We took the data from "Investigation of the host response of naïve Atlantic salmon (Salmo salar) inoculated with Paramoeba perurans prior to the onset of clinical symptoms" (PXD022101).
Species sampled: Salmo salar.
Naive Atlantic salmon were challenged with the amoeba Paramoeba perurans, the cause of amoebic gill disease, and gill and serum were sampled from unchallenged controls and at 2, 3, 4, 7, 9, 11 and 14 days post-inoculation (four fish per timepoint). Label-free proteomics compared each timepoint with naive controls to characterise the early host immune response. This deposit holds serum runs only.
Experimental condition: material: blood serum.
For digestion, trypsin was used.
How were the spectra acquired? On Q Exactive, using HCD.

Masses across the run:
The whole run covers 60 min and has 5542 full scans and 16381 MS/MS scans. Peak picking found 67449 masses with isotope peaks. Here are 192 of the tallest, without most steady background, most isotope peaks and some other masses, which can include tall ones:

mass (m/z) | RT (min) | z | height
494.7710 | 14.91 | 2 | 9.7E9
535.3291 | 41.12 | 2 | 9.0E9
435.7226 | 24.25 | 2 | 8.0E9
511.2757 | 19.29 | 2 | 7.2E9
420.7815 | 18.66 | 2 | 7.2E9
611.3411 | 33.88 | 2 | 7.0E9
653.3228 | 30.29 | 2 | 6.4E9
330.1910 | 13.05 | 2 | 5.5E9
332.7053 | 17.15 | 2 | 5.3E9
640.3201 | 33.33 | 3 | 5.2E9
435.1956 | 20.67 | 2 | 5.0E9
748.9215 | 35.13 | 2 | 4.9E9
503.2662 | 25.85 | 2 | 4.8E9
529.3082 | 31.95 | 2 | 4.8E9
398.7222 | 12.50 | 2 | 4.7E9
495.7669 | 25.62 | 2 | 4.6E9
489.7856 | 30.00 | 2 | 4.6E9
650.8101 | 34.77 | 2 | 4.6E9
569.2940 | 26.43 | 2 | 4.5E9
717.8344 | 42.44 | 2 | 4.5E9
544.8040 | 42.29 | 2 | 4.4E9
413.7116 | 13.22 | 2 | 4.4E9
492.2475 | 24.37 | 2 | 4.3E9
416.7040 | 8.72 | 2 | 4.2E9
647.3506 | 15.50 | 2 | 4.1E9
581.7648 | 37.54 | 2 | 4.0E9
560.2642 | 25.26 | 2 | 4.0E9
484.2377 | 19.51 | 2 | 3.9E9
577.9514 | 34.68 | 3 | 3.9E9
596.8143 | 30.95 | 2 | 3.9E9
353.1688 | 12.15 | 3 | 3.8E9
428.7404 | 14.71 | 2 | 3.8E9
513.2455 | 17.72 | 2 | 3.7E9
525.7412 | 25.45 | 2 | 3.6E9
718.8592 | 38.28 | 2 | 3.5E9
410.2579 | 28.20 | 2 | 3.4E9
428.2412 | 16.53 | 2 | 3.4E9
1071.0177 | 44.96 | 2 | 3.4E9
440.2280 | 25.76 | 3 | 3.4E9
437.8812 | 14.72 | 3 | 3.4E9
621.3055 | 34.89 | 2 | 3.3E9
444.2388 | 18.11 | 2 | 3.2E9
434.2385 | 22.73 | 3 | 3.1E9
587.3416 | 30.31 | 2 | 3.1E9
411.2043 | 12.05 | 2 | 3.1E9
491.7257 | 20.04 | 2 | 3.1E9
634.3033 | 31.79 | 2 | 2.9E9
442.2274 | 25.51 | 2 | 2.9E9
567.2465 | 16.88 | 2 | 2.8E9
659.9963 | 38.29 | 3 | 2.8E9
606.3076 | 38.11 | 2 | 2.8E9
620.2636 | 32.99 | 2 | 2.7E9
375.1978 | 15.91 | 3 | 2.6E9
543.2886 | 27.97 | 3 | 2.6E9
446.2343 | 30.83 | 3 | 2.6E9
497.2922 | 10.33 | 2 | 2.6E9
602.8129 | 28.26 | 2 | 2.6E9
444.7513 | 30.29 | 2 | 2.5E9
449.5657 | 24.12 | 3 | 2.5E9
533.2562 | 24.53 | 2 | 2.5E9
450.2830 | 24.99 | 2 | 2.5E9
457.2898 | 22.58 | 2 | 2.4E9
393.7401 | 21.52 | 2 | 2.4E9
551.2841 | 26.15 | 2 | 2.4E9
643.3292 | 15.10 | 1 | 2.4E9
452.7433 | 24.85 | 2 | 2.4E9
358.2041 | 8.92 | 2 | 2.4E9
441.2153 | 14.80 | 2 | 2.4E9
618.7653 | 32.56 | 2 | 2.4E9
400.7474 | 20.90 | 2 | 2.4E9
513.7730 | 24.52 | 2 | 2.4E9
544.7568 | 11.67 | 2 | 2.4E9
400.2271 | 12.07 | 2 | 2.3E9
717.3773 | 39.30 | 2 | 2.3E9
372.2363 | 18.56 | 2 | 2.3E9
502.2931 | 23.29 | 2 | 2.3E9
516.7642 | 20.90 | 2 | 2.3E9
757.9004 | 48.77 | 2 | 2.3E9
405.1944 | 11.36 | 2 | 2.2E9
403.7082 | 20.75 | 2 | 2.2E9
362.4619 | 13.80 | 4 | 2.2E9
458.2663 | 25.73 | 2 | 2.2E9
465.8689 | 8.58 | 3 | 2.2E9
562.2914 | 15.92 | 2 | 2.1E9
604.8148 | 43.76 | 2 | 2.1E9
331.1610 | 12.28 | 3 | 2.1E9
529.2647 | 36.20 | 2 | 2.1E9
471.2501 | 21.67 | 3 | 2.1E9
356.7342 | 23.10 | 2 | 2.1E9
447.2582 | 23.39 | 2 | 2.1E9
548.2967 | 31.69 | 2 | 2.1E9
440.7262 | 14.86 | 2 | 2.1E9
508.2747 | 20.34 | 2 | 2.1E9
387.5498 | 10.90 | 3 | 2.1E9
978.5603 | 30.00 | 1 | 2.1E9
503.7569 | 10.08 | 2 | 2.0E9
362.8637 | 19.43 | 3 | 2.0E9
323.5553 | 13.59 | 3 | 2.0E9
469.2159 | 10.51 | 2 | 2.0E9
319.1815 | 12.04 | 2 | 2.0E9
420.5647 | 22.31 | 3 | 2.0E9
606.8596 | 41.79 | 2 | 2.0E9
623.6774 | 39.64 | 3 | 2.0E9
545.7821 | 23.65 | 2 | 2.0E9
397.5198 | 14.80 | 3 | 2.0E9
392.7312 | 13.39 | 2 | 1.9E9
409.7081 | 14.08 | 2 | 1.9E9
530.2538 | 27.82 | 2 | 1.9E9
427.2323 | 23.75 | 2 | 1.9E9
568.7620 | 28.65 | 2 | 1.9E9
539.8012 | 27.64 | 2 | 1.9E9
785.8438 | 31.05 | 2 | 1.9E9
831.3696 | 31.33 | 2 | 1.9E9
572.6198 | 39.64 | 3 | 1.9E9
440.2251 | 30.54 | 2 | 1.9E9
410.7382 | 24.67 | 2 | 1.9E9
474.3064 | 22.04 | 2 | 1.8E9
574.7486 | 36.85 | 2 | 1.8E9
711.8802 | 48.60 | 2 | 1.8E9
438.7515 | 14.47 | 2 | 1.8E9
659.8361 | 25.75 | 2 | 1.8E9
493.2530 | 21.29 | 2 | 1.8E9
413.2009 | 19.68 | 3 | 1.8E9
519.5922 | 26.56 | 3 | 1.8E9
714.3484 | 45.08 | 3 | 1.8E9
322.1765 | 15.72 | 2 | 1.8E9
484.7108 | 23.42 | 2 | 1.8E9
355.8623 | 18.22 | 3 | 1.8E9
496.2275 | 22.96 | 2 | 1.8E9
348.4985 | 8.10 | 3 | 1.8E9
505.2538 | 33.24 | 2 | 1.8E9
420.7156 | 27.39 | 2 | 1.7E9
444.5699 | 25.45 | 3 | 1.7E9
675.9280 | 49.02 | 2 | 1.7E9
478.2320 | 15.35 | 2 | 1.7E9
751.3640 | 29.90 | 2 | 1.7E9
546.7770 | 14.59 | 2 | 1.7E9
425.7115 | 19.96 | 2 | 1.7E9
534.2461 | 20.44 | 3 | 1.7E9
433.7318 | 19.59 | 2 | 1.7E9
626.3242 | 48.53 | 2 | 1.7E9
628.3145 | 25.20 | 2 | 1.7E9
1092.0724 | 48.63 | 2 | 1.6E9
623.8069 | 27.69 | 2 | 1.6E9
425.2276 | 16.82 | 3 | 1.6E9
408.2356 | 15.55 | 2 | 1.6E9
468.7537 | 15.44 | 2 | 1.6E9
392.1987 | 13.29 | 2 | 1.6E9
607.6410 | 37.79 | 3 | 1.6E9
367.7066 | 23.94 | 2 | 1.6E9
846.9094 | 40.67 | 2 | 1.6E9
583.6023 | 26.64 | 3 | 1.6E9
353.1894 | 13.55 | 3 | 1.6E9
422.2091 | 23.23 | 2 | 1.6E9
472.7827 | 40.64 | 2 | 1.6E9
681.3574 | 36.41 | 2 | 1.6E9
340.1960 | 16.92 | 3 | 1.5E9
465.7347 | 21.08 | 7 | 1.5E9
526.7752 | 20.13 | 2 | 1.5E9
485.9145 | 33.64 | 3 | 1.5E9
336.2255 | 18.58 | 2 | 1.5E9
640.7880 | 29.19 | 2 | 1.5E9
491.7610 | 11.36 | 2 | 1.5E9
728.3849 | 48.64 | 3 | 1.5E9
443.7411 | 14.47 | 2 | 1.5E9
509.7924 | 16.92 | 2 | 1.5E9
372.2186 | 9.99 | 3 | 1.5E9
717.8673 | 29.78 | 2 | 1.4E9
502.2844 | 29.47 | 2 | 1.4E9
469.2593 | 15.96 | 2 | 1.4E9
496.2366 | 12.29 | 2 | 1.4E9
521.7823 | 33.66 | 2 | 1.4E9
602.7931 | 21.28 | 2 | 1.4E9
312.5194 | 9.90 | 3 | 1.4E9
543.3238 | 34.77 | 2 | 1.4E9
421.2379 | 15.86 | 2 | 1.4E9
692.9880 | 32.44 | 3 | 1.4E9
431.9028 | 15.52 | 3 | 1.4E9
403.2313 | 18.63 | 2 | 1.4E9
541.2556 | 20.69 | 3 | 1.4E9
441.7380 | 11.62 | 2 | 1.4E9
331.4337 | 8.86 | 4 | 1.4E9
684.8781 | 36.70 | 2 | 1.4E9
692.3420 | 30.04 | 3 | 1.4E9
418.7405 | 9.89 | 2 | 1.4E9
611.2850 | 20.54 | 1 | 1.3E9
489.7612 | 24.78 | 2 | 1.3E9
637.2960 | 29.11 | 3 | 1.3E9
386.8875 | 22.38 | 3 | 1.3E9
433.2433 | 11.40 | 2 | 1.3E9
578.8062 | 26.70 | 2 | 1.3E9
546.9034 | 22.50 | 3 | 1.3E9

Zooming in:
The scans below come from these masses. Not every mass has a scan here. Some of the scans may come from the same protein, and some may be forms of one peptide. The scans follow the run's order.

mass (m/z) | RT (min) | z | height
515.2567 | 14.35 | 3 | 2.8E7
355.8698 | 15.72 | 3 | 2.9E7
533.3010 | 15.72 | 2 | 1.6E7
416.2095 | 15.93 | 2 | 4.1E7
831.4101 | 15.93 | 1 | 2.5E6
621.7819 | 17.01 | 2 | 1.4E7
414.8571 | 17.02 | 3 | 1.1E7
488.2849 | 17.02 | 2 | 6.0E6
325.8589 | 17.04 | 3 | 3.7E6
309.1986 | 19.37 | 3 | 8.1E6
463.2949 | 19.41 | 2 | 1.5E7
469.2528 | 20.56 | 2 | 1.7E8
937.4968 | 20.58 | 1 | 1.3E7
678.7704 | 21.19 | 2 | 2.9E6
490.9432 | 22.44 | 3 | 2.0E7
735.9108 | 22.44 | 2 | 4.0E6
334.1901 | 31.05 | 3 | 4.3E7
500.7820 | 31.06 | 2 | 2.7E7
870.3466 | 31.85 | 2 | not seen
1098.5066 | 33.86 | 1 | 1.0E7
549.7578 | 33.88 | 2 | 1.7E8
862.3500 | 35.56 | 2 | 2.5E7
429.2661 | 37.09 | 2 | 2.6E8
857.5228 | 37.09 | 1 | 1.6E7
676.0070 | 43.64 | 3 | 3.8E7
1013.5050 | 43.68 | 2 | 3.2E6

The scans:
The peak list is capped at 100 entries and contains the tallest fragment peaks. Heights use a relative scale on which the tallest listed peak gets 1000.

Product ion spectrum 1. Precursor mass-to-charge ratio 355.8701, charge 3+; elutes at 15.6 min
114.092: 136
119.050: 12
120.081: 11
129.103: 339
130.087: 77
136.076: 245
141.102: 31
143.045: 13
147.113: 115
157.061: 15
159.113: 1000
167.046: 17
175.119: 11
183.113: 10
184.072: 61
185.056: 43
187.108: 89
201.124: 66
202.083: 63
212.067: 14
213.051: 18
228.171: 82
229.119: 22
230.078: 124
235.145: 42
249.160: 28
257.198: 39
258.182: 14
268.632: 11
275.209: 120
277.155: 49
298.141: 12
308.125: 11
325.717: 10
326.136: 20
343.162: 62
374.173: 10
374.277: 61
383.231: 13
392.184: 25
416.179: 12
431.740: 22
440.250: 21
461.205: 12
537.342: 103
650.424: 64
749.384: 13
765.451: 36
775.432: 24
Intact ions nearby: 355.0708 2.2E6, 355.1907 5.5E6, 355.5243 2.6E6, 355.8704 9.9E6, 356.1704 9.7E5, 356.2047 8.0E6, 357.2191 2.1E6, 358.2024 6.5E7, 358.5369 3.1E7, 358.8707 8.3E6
Possible peptides:
* SVNDLYVKK 0.99
Source protein: Heparin cofactor 2 (LOC106603687, A0A1S3RLE8)
Peak assignments: 129.103 y_1-H2O, 130.087 y_1-NH3, 136.076 Imm-Y, 147.113 y_1, 159.113 a_2, 187.108 b_2, 201.124 int DL-CO, 202.083 int ND-CO, 228.171 int VK, 229.119 int DL, 230.078 int ND, 249.160 int LY-CO, 257.198 y_2-H2O, 258.182 y_2-NH3, 275.209 y_2, 277.155 int LY, 325.717 y_5^2, 343.162 int NDL, 374.277 y_3, 383.231 y_6^2, 392.184 int DLY, 416.179 b_4, 431.740 y_7-NH3^2, 440.250 y_7^2, 537.342 y_4, 650.424 y_5, 765.451 y_6

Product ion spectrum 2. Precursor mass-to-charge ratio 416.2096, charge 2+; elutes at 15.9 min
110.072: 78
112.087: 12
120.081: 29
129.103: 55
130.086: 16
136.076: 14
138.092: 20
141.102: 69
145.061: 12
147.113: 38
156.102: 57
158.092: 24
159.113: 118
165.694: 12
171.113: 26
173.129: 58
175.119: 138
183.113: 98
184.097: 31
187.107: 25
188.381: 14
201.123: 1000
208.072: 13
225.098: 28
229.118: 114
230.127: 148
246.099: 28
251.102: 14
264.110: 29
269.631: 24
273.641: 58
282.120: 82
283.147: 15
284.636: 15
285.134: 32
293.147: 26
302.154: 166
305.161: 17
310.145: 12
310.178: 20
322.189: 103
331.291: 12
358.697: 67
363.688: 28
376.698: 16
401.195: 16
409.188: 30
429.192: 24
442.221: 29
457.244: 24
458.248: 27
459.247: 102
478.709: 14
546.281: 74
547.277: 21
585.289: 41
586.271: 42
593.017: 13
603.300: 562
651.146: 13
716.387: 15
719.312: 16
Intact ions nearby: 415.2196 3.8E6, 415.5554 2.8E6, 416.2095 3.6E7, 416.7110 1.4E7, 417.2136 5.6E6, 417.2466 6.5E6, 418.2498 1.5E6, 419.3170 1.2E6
Possible peptides:
* DLGSHFR 0.99
Source protein: a variant or close relative of Heparin cofactor 2 (LOC106603687, A0A1S3RLE8)
Peak assignments: 110.072 Imm-H, 112.087 Imm-R-NH3, 120.081 Imm-F, 145.061 int GS, 158.092 y_1-NH3, 171.113 int LG, 175.119 y_1, 201.123 a_2, 225.098 int SH, 229.118 b_2, 264.110 int GSH-H2O, 273.641 y_4^2, 282.120 int GSH, 285.134 int HF, 293.147 y_5-H2O^2, 302.154 y_5^2, 305.161 y_2-NH3, 322.189 y_2, 358.697 y_6^2, 442.221 y_3-NH3, 459.247 y_3, 546.281 y_4, 585.289 y_5-H2O, 586.271 y_5-NH3, 603.300 y_5, 716.387 y_6

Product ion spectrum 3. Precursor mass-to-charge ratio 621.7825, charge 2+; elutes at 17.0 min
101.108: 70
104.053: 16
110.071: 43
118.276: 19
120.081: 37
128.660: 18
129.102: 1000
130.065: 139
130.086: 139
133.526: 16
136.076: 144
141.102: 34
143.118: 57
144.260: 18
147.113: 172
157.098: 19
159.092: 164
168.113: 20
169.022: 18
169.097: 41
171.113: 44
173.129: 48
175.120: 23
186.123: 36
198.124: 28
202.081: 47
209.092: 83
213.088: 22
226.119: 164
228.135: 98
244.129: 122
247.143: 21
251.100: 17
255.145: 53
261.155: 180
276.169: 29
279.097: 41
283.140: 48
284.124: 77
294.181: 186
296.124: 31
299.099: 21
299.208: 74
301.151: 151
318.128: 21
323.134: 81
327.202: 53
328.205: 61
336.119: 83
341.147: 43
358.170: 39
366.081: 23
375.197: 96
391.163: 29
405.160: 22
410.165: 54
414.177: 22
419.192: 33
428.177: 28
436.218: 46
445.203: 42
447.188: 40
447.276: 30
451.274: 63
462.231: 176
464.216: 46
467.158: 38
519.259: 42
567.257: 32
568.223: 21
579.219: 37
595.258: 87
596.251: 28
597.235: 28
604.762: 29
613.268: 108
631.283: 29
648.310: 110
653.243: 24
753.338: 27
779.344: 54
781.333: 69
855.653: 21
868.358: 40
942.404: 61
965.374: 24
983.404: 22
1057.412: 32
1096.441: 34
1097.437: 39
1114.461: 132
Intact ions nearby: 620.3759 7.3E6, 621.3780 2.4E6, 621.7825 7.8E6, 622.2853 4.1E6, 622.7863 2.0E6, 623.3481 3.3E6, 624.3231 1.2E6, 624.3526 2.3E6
Possible peptides:
* KGDYMWSNNK 0.99
Source protein: Mannose-specific lectin (LOC106597230, A0A1S3QW80)
Peak assignments: 101.108 a_1, 104.053 Imm-M, 129.102 y_1-H2O, 130.086 y_1-NH3, 136.076 Imm-Y, 147.113 y_1, 159.092 Imm-W, 168.113 b_2-H2O, 169.097 b_2-NH3, 186.123 b_2, 202.081 int SN, 244.129 y_2-NH3, 251.100 int DY-CO, 261.155 y_2, 279.097 int DY, 283.140 b_3-H2O, 284.124 b_3-NH3, 301.151 b_3, 318.128 int MW, 336.119 int GDY, 358.170 y_3-NH3, 375.197 y_3, 391.163 b_6^2, 405.160 int MWS, 436.218 a_4, 445.203 y_4-NH3, 447.188 b_4-NH3, 462.231 y_4, 464.216 b_4, 467.158 int GDYM, 567.257 a_5, 568.223 int YMWS, 595.258 b_5, 613.268 precursor-NH3^2, 631.283 y_5-NH3, 648.310 y_5, 753.338 a_6, 779.344 y_6, 781.333 b_6, 868.358 b_7, 942.404 y_7, 965.374 b_8-NH3, 1096.441 b_9, 1097.437 y_9-NH3, 1114.461 y_9

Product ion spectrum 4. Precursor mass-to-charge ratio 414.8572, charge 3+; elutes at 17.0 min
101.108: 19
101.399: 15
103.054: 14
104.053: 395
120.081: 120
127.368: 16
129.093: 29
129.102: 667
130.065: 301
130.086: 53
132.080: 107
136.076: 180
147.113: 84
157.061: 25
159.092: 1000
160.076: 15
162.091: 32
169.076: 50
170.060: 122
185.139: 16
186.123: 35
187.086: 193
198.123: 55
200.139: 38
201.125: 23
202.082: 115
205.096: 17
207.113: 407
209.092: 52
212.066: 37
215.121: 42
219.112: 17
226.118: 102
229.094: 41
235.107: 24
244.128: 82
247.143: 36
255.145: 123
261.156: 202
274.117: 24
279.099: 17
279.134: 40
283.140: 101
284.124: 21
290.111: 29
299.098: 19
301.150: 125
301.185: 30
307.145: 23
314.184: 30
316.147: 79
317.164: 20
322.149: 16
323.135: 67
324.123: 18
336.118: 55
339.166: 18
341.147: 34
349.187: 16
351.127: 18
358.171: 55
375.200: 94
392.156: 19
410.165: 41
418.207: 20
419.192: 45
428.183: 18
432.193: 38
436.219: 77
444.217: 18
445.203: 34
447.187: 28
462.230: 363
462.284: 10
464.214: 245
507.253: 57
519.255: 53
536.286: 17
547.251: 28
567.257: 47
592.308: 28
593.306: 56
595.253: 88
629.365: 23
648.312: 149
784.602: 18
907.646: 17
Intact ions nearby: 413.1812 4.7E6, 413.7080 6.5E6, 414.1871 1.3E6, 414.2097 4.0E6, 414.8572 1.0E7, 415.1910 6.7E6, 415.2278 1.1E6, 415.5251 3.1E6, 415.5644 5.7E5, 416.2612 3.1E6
The same neutral mass as scan 3, at another charge and at about the same time. The peaks in common include scan 3's b_3, b_4, b_5, y_1, y_2, y_3, y_4 and y_5.
Possible peptides:
* KGDYMWSNNK 0.99
Source protein: Mannose-specific lectin (LOC106597230, A0A1S3QW80)
Peak assignments: 101.108 a_1, 104.053 Imm-M, 129.102 y_1-H2O, 130.086 y_1-NH3, 136.076 Imm-Y, 147.113 y_1, 159.092 Imm-W, 186.123 b_2, 202.082 int SN, 229.094 int NN, 244.128 y_2-NH3, 261.156 y_2, 274.117 int WS, 279.099 int DY, 283.140 b_3-H2O, 284.124 b_3-NH3, 301.150 b_3, 316.147 y_5-NH3^2, 336.118 int GDY, 358.171 y_3-NH3, 375.200 y_3, 436.219 a_4, 444.217 y_4-H2O, 445.203 y_4-NH3, 447.187 b_4-NH3, 462.230 y_4, 464.214 b_4, 567.257 a_5, 595.253 b_5, 648.312 y_5

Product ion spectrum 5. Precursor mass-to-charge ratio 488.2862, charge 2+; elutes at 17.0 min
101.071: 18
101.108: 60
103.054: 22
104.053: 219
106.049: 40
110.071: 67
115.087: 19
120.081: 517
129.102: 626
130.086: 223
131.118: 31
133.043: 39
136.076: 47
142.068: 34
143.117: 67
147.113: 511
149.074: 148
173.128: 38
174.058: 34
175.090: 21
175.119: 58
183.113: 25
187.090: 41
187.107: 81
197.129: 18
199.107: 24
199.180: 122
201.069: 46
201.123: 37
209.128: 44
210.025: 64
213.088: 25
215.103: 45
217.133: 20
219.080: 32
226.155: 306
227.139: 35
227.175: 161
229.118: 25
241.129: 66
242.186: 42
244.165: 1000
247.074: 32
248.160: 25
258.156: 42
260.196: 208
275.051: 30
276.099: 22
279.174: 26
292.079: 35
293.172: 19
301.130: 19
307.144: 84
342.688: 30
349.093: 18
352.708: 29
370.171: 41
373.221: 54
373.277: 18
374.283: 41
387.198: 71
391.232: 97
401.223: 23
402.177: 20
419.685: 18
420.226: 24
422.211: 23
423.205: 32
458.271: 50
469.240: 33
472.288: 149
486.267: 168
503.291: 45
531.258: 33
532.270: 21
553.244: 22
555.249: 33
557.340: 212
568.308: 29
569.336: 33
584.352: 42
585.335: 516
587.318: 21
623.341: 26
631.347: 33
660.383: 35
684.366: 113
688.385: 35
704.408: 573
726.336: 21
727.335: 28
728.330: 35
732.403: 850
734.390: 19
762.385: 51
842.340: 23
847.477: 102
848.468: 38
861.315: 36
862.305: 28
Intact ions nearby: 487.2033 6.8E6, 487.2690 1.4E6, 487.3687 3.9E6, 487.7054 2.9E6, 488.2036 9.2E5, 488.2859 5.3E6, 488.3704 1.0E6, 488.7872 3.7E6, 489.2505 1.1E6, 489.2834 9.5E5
Possible peptides:
* TREVVFPK 0.99
Source protein: a variant or close relative of Heparin cofactor 2 (LOC106603687, A0A1S3RLE8)
Peak assignments: 101.108 Imm-K, 120.081 Imm-F, 129.102 y_1-H2O, 130.086 y_1-NH3, 147.113 y_1, 201.123 int EV-CO, 226.155 y_2-H2O, 227.139 y_2-NH3, 229.118 int EV, 241.129 b_2-NH3, 244.165 y_2, 258.156 b_2, 293.172 b_5^2, 370.171 b_3-NH3, 373.221 y_3-H2O, 387.198 b_3, 391.232 y_3, 458.271 a_4, 469.240 b_4-NH3, 472.288 y_4-H2O, 486.267 b_4, 557.340 a_5, 568.308 b_5-NH3, 585.335 b_5, 704.408 a_6, 732.403 b_6

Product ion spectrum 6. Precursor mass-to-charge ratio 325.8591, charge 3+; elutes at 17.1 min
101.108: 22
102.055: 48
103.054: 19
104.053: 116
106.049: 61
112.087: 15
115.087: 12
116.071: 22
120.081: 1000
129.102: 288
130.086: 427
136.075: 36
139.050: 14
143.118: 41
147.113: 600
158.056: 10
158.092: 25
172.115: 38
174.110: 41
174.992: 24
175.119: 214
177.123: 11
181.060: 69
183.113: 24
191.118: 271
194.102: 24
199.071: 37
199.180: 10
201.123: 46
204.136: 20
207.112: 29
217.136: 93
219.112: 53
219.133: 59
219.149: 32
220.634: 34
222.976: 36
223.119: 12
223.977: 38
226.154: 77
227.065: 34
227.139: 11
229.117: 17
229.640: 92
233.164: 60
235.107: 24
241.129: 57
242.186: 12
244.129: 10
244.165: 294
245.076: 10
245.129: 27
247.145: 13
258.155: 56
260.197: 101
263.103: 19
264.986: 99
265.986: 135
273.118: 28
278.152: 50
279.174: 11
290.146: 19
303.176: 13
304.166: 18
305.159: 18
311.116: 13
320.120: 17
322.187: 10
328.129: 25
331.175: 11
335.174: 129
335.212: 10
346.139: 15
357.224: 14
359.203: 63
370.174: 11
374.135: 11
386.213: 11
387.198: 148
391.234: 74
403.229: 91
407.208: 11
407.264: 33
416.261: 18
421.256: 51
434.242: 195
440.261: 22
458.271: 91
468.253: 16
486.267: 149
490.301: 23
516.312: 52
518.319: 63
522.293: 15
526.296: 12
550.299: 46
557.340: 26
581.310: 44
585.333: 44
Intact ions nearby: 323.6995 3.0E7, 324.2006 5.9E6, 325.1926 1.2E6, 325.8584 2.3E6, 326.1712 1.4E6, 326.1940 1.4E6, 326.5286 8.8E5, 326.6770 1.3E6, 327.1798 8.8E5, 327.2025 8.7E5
Same neutral mass as scan 5, at another charge and at about the same time. The peaks in common include scan 5's b_2, b_3, b_4, b_5, y_1, y_2 and y_3.
Possible peptides:
* TREVVFPK 0.99
Source protein: a variant or close relative of Heparin cofactor 2 (LOC106603687, A0A1S3RLE8)
Peak assignments: 101.108 Imm-K, 102.055 Imm-E, 112.087 Imm-R-NH3, 120.081 Imm-F, 129.102 y_1-H2O, 130.086 y_1-NH3, 147.113 y_1, 194.102 b_3^2, 201.123 int EV-CO, 219.149 int VF-CO, 226.154 y_2-H2O, 227.139 y_2-NH3, 229.117 int EV, 241.129 b_2-NH3, 244.165 y_2, 245.129 int FP, 247.145 int VF, 258.155 b_2, 359.203 a_3, 370.174 b_3-NH3, 387.198 b_3, 391.234 y_3, 458.271 a_4, 468.253 b_4-H2O, 486.267 b_4, 490.301 y_4, 557.340 a_5, 585.333 b_5

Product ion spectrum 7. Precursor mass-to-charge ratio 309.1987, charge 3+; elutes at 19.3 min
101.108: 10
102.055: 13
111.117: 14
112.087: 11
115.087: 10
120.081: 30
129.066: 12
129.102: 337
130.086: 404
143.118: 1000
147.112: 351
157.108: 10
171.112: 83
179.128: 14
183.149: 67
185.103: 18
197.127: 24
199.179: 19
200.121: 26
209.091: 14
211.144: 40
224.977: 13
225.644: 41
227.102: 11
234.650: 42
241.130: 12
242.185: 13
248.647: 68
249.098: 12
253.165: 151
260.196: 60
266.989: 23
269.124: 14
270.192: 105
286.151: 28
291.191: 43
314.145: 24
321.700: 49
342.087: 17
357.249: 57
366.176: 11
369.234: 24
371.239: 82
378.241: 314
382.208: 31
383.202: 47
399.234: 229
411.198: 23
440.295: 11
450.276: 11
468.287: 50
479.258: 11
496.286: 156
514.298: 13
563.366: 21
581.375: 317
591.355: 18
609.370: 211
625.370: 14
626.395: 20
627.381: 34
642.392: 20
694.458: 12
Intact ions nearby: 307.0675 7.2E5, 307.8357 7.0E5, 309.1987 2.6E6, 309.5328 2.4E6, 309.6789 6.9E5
Possible peptides:
* GLIREPLK 0.99
Source protein: a variant or close relative of Heparin cofactor 2 (LOC106603687, A0A1S3RLE8)
Peak assignments: 101.108 Imm-K, 102.055 Imm-E, 112.087 Imm-R-NH3, 129.102 y_1-H2O, 130.086 y_1-NH3, 143.118 a_2, 147.112 y_1, 171.112 b_2, 179.128 y_3^2, 183.149 int PL-CO, 209.091 int EP-H2O, 211.144 int PL, 227.102 int EP, 242.185 y_2-H2O, 260.196 y_2, 270.192 int IR, 286.151 int RE, 321.700 y_5^2, 357.249 y_3, 369.234 y_6-H2O^2, 378.241 y_6^2, 383.202 int REP, 399.234 int IRE, 440.295 b_4, 496.286 int IREP, 625.370 y_5-NH3, 642.392 y_5

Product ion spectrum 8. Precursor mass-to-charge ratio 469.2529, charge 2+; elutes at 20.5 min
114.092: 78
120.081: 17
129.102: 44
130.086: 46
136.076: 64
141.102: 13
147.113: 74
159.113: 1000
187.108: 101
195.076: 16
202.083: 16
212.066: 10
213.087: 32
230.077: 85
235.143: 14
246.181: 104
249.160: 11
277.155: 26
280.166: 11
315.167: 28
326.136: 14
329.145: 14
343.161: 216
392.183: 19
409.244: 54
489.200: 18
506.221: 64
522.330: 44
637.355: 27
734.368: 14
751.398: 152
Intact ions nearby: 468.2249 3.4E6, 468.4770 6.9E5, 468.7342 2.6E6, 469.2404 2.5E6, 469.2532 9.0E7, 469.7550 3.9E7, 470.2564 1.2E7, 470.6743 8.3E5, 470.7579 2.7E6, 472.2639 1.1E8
Relative to scan 1, the neutral mass is about 128.10 Da lighter. Shared peaks include that scan's b_2 and y_1. Shifted by that mass: scan 1's y_3 to 246.181 (y_2 here), y_4 to 409.244 (y_3 here), y_5 to 522.330 (y_4 here), y_6 to 637.355 (y_5 here).
Possible peptides:
* SVNDLYVK 0.99
Source protein: Heparin cofactor 2 (LOC106603687, A0A1S3RLE8)
Peak assignments: 129.102 y_1-H2O, 130.086 y_1-NH3, 136.076 Imm-Y, 147.113 y_1, 159.113 a_2, 187.108 b_2, 202.083 int ND-CO, 230.077 int ND, 246.181 y_2, 249.160 int LY-CO, 277.155 int LY, 329.145 int VND, 343.161 int NDL, 392.183 int DLY, 409.244 y_3, 506.221 int NDLY, 522.330 y_4, 637.355 y_5, 734.368 y_6-NH3, 751.398 y_6

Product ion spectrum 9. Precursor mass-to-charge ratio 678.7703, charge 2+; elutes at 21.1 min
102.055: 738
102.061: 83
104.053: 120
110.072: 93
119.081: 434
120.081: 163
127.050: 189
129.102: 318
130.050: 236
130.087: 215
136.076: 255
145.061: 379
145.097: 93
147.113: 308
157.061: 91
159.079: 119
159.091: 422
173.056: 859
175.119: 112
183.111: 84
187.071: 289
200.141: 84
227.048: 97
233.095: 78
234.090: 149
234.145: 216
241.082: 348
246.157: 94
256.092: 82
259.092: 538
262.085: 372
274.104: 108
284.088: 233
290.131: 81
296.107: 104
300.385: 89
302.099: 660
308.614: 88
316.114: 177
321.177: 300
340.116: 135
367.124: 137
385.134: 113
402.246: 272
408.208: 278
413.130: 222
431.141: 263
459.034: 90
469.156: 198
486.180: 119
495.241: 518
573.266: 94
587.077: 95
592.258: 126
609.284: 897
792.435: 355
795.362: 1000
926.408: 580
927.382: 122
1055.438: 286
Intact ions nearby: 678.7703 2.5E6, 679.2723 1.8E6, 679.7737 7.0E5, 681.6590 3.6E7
Possible peptides:
* DGEEMWNSSSSK 0.99
Source protein: Mannose-specific lectin (LOC106597230, A0A1S3QW80)
Peak assignments: 102.055 Imm-E, 104.053 Imm-M, 129.102 y_1-H2O, 130.087 y_1-NH3, 145.061 a_2, 147.113 y_1, 159.091 Imm-W, 173.056 b_2, 187.071 int GE, 234.145 y_2, 241.082 int EE-H2O, 259.092 int EE, 274.104 a_3, 284.088 b_3-H2O, 302.099 b_3, 316.114 int GEE, 321.177 y_3, 408.208 y_4, 413.130 b_4-H2O, 431.141 b_4, 495.241 y_5, 592.258 y_6-NH3, 609.284 y_6, 795.362 y_7, 926.408 y_8, 1055.438 y_9

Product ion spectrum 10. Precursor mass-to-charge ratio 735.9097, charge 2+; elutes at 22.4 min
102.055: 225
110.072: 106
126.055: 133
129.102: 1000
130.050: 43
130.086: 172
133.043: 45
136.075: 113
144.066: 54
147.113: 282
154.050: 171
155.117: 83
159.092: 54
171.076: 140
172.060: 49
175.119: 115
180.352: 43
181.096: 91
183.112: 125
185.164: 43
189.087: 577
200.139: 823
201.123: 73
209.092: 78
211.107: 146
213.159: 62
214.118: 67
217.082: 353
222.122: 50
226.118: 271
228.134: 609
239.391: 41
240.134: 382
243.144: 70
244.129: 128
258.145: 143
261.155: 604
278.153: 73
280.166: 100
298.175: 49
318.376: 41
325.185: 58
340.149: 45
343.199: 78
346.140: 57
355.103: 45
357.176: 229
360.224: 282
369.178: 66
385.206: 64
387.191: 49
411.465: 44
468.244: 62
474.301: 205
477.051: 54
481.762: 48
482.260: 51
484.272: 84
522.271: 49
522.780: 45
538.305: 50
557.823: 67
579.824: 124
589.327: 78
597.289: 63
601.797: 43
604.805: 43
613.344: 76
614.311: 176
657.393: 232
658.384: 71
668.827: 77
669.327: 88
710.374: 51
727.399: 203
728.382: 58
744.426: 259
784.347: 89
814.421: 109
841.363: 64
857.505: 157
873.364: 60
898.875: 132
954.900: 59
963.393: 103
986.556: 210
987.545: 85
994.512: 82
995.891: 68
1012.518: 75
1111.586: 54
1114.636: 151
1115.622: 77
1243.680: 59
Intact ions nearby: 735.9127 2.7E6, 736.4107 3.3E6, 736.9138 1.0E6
Possible peptides:
* NLEKEISPTVVNK 0.99
Source protein: a variant or close relative of Heparin cofactor 2 (LOC106603687, A0A1S3RLE8)
Peak assignments: 102.055 Imm-E, 129.102 y_1-H2O, 130.086 y_1-NH3, 147.113 y_1, 183.112 int IS-H2O, 200.139 a_2, 201.123 int IS, 211.107 b_2-NH3, 214.118 int VN, 228.134 b_2, 240.134 int EK-H2O, 243.144 y_2-H2O, 244.129 y_2-NH3, 258.145 int EK, 261.155 y_2, 280.166 int ISP-H2O, 298.175 int ISP, 340.149 b_3-NH3, 343.199 y_3-NH3, 357.176 b_3, 360.224 y_3, 385.206 int SPTV, 468.244 b_4-NH3, 557.823 y_10^2, 597.289 b_5-NH3, 613.344 y_11-H2O^2, 614.311 b_5, 657.393 y_6, 710.374 b_6-NH3, 727.399 b_6, 744.426 y_7, 814.421 b_7, 857.505 y_8, 986.556 y_9, 994.512 b_9-H2O, 1012.518 b_9, 1111.586 b_10, 1114.636 y_10, 1243.680 y_11

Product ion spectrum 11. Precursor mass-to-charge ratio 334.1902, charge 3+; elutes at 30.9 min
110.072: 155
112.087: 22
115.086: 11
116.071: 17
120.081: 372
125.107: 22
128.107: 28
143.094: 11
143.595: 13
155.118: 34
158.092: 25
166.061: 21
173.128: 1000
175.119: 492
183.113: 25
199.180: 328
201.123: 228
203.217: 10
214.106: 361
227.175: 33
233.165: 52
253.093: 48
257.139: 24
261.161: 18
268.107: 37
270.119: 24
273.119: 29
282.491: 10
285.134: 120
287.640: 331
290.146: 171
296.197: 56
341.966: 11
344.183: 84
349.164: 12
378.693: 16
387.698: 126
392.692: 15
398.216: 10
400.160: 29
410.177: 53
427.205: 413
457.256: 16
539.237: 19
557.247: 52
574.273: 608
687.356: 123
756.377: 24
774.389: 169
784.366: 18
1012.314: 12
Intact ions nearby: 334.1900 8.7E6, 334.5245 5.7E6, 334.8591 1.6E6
Possible peptides:
* LLSLFHDR 0.99
Source protein: Heparin cofactor 2 (LOC106603687, A0A1S3RLE8)
Peak assignments: 110.072 Imm-H, 112.087 Imm-R-NH3, 120.081 Imm-F, 158.092 y_1-NH3, 173.128 int LS-CO, 175.119 y_1, 183.113 int LS-H2O, 199.180 a_2, 201.123 int LS, 214.106 y_3^2, 227.175 b_2, 233.165 int LF-CO, 253.093 int HD, 257.139 int FH-CO, 261.161 int LF, 273.119 y_2-NH3, 285.134 int FH, 287.640 y_4^2, 290.146 y_2, 296.197 b_3-H2O, 344.183 y_5^2, 378.693 y_6-H2O^2, 387.698 y_6^2, 398.216 int LFH, 400.160 int FHD, 410.177 y_3-NH3, 427.205 y_3, 557.247 y_4-NH3, 574.273 y_4, 687.356 y_5, 756.377 y_6-H2O, 774.389 y_6

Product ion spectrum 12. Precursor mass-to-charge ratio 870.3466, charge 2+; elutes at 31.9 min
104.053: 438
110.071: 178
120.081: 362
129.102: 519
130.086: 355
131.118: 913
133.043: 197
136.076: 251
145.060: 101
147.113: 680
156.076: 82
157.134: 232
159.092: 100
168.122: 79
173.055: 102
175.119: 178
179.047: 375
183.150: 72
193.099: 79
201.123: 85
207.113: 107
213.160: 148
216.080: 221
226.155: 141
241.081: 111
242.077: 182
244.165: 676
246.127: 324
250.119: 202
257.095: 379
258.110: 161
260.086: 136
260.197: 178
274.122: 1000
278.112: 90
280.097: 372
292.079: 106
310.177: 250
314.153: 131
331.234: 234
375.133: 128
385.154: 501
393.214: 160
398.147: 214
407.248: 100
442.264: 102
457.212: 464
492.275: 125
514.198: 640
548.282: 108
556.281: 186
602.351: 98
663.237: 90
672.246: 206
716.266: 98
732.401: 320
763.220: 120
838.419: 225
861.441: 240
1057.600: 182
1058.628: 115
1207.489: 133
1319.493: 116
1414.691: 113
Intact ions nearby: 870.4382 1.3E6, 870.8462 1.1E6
Possible peptides:
* LC[Carbamidomethyl]MQDDC[Carbamidomethyl]NFVM[Oxidation]YK 0.99
Source protein: Mannose-specific lectin (LOC106597230, A0A1S3QW80)
Peak assignments: 104.053 Imm-M, 120.081 Imm-F, 129.102 y_1-H2O, 130.086 y_1-NH3, 133.043 Imm-C(cam), 136.076 Imm-Y, 147.113 y_1, 246.127 a_2, 274.122 b_2, 310.177 y_2, 375.133 int MQD, 393.214 y_3-CH4SO, 457.212 y_3, 556.281 y_4

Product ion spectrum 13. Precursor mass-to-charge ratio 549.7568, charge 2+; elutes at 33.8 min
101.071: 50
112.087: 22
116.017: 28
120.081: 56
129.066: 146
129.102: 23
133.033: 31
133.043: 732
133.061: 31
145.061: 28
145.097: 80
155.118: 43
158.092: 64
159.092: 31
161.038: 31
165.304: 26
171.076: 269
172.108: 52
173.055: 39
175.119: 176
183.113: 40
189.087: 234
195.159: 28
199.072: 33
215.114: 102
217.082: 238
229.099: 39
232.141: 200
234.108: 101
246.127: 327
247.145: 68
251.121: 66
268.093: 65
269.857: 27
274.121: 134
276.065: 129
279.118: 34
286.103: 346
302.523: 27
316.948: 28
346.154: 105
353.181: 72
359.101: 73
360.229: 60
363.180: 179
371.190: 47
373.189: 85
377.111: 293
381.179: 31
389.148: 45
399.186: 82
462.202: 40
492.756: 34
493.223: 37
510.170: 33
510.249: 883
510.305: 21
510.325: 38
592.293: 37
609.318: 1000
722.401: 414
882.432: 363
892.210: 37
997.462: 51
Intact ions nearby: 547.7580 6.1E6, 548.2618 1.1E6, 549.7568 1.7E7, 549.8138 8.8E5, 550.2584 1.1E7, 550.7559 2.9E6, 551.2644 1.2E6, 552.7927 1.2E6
Possible peptides:
* TDC[Carbamidomethyl]LVFMGR 0.99
Source protein: Heparin cofactor 2 (LOC106603687, A0A1S3RLE8)
Peak assignments: 112.087 Imm-R-NH3, 120.081 Imm-F, 133.043 Imm-C(cam), 158.092 y_1-NH3, 175.119 y_1, 189.087 a_2, 199.072 b_2-H2O, 215.114 y_2-NH3, 217.082 b_2, 232.141 y_2, 246.127 int C[Carbamidomethyl]L-CO, 247.145 int VF, 251.121 int FM-CO, 274.121 int C[Carbamidomethyl]L, 276.065 int DC[Carbamidomethyl], 279.118 int FM, 346.154 y_3-NH3, 359.101 b_3-H2O, 360.229 int LVF, 363.180 y_3, 373.189 int C[Carbamidomethyl]LV, 377.111 b_3, 389.148 int DC[Carbamidomethyl]L, 493.223 y_4-NH3, 510.249 y_4, 592.293 y_5-NH3, 609.318 y_5, 722.401 y_6, 882.432 y_7, 997.462 y_8

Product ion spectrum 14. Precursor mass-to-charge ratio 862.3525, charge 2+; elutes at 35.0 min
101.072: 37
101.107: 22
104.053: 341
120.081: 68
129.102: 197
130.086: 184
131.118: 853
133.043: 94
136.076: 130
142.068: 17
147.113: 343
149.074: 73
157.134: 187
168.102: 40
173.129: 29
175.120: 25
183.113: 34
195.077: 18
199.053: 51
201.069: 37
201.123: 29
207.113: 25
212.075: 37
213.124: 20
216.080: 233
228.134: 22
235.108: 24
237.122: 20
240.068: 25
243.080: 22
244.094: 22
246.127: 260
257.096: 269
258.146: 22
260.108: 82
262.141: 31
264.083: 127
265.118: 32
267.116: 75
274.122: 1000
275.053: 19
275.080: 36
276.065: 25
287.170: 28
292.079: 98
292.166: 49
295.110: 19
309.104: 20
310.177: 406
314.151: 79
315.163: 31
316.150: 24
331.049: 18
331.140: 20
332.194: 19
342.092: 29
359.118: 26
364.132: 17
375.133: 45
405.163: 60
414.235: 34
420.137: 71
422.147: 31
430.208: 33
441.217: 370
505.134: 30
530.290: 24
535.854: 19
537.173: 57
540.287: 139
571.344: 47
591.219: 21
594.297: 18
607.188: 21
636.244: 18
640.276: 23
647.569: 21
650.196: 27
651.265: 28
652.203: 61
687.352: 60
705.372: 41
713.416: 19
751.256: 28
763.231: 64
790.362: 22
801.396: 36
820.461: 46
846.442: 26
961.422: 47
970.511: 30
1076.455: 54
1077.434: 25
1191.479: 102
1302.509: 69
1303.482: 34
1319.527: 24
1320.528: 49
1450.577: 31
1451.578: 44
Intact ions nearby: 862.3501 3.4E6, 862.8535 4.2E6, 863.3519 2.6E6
Against scan 12, this peptide measures about 15.99 Da lighter. The peaks in common include scan 12's b_2, y_1 and y_2. Moved by the same mass: scan 12's y_3 to 441.217, y_4 to 540.287.
Possible peptides:
* LC[Carbamidomethyl]MQDDC[Carbamidomethyl]NFVMYK 0.99
Source protein: Mannose-specific lectin (LOC106597230, A0A1S3QW80)
Peak assignments: 101.072 Imm-Q, 101.107 Imm-K, 104.053 Imm-M, 120.081 Imm-F, 129.102 y_1-H2O, 130.086 y_1-NH3, 133.043 Imm-C(cam), 136.076 Imm-Y, 147.113 y_1, 244.094 int QD, 246.127 a_2, 260.108 int MQ, 264.083 int C[Carbamidomethyl]M-CO, 267.116 int MY-CO, 274.122 b_2, 275.080 int C[Carbamidomethyl]N, 276.065 int DC[Carbamidomethyl], 292.079 int C[Carbamidomethyl]M, 292.166 y_2-H2O, 295.110 int MY, 310.177 y_2, 359.118 int QDD, 375.133 int MQD, 405.163 b_3, 420.137 int C[Carbamidomethyl]MQ, 422.147 int C[Carbamidomethyl]NF, 441.217 y_3, 505.134 int DDC[Carbamidomethyl]N, 537.173 int DC[Carbamidomethyl]NF, 540.287 y_4, 651.265 y_10-H2O^2, 687.352 y_5, 801.396 y_6, 961.422 y_7, 1076.455 y_8, 1191.479 y_9, 1302.509 y_10-NH3, 1319.527 y_10, 1450.577 y_11, 1451.578 y_11 M+1

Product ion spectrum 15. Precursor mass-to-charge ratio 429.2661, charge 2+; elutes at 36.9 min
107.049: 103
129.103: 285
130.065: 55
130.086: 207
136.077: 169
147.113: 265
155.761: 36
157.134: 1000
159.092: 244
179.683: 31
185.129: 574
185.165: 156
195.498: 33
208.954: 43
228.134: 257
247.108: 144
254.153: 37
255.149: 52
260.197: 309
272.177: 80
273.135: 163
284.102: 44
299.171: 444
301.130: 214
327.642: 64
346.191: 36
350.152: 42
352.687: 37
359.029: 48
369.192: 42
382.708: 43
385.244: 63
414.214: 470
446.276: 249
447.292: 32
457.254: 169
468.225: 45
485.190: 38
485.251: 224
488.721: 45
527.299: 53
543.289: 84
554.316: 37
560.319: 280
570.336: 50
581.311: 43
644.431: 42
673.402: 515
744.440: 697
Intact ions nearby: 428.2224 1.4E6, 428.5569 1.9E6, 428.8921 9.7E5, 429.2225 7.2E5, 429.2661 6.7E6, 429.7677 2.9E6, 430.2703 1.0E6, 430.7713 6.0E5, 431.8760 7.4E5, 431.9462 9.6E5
Possible peptides:
* IAINWLK 0.99
Source protein: Heparin cofactor 2 (LOC106603687, A0A1S3RLE8)
Peak assignments: 129.103 y_1-H2O, 130.086 y_1-NH3, 147.113 y_1, 157.134 a_2, 159.092 Imm-W, 185.129 b_2, 228.134 int IN, 260.197 y_2, 273.135 int NW-CO, 299.171 int AIN, 301.130 int NW, 414.214 int INW, 446.276 y_3, 485.251 int AINW, 527.299 int INWL, 543.289 y_4-NH3, 560.319 y_4, 581.311 b_5-NH3, 673.402 y_5, 744.440 y_6

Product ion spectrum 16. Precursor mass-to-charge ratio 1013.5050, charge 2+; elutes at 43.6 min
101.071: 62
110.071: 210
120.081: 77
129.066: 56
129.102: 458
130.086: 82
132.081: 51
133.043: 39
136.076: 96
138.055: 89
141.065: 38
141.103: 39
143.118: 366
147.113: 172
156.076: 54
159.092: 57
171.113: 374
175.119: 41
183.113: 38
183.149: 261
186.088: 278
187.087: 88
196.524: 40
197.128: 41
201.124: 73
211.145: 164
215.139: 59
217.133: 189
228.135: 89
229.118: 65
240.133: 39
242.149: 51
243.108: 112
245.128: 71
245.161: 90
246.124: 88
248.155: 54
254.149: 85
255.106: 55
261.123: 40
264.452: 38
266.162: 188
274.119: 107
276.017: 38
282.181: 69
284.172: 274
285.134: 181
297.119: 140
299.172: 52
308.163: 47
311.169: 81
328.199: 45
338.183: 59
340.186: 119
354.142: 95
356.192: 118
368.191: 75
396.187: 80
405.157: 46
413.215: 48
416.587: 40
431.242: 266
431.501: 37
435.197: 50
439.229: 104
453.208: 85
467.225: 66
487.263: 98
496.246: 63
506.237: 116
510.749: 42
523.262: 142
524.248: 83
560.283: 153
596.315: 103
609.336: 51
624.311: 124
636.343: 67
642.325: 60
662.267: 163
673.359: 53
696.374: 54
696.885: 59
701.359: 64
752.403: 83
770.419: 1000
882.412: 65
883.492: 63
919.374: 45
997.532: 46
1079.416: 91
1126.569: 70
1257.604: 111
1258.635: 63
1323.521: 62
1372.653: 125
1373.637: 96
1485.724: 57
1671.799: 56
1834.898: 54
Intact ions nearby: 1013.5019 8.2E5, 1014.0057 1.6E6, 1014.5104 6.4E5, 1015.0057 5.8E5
Possible peptides:
* GLGQGGALDMENIPLEFHK 0.99
Source protein: Heparin cofactor 2 (LOC106603687, A0A1S3RLE8)
Peak assignments: 101.071 Imm-Q, 110.071 Imm-H, 120.081 Imm-F, 129.066 int GA, 129.102 y_1-H2O, 130.086 y_1-NH3, 143.118 a_2, 147.113 y_1, 171.113 b_2, 183.149 int IP-CO, 186.088 int GQ, 201.124 int LD-CO, 211.145 int IP, 228.135 b_3, 229.118 int LD, 242.149 int GAL, 243.108 int GQG, 266.162 y_2-H2O, 284.172 y_2, 285.134 int FH, 299.172 int LGQ, 328.199 a_4, 338.183 b_4-H2O, 340.186 int PLE, 356.192 b_4, 396.187 b_5-NH3, 413.215 b_5, 431.242 y_3, 453.208 b_6-NH3, 523.262 b_7-H2O, 524.248 b_7-NH3, 560.283 y_4, 624.311 int PLEFH, 636.343 b_8-H2O, 673.359 y_5, 752.403 y_6-H2O, 770.419 y_6, 882.412 b_10-H2O, 883.492 y_7, 997.532 y_8, 1126.569 y_9, 1372.653 y_11, 1485.724 y_12

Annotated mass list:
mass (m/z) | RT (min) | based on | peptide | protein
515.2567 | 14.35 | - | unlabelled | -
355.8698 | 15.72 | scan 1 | SVNDLYVKK | Heparin cofactor 2 (A0A1S3RLE8)
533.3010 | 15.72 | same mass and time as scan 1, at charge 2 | SVNDLYVKK | Heparin cofactor 2 (A0A1S3RLE8)
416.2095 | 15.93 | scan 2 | DLGSHFR | a variant or close relative of Heparin cofactor 2 (A0A1S3RLE8)
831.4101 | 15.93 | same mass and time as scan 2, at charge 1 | DLGSHFR | a variant or close relative of Heparin cofactor 2 (A0A1S3RLE8)
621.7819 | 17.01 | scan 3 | KGDYMWSNNK | Mannose-specific lectin (A0A1S3QW80)
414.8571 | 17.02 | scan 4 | KGDYMWSNNK | Mannose-specific lectin (A0A1S3QW80)
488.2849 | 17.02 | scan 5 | TREVVFPK | a variant or close relative of Heparin cofactor 2 (A0A1S3RLE8)
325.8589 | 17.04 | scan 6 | TREVVFPK | a variant or close relative of Heparin cofactor 2 (A0A1S3RLE8)
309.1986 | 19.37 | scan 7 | GLIREPLK | a variant or close relative of Heparin cofactor 2 (A0A1S3RLE8)
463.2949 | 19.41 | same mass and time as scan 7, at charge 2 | GLIREPLK | a variant or close relative of Heparin cofactor 2 (A0A1S3RLE8)
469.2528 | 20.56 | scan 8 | SVNDLYVK | Heparin cofactor 2 (A0A1S3RLE8)
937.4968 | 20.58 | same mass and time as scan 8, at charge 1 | SVNDLYVK | Heparin cofactor 2 (A0A1S3RLE8)
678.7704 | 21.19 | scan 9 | DGEEMWNSSSSK | Mannose-specific lectin (A0A1S3QW80)
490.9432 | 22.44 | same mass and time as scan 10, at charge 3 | NLEKEISPTVVNK | a variant or close relative of Heparin cofactor 2 (A0A1S3RLE8)
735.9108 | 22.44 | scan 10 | NLEKEISPTVVNK | a variant or close relative of Heparin cofactor 2 (A0A1S3RLE8)
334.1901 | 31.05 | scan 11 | LLSLFHDR | Heparin cofactor 2 (A0A1S3RLE8)
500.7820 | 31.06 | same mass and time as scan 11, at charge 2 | LLSLFHDR | Heparin cofactor 2 (A0A1S3RLE8)
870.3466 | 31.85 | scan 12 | LC[Carbamidomethyl]MQDDC[Carbamidomethyl]NFVM[Oxidation]YK | Mannose-specific lectin (A0A1S3QW80)
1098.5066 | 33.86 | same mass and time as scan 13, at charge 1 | TDC[Carbamidomethyl]LVFMGR | Heparin cofactor 2 (A0A1S3RLE8)
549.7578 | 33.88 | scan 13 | TDC[Carbamidomethyl]LVFMGR | Heparin cofactor 2 (A0A1S3RLE8)
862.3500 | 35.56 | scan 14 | LC[Carbamidomethyl]MQDDC[Carbamidomethyl]NFVMYK | Mannose-specific lectin (A0A1S3QW80)
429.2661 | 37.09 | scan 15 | IAINWLK | Heparin cofactor 2 (A0A1S3RLE8)
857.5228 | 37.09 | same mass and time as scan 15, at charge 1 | IAINWLK | Heparin cofactor 2 (A0A1S3RLE8)
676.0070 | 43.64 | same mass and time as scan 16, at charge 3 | GLGQGGALDMENIPLEFHK | Heparin cofactor 2 (A0A1S3RLE8)
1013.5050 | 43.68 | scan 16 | GLGQGGALDMENIPLEFHK | Heparin cofactor 2 (A0A1S3RLE8)

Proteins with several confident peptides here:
- Scans 1, 2, 5, 6, 7, 8, 10, 11, 13, 15 and 16: 10 peptides of Heparin cofactor 2 (LOC106603687, A0A1S3RLE8) or of its close relatives.
- Scans 3, 4, 9, 12 and 14: 3 peptides of Mannose-specific lectin (LOC106597230, A0A1S3QW80). These scans cover residues 14-23, 57-69 and 103-114 of its 118 residues.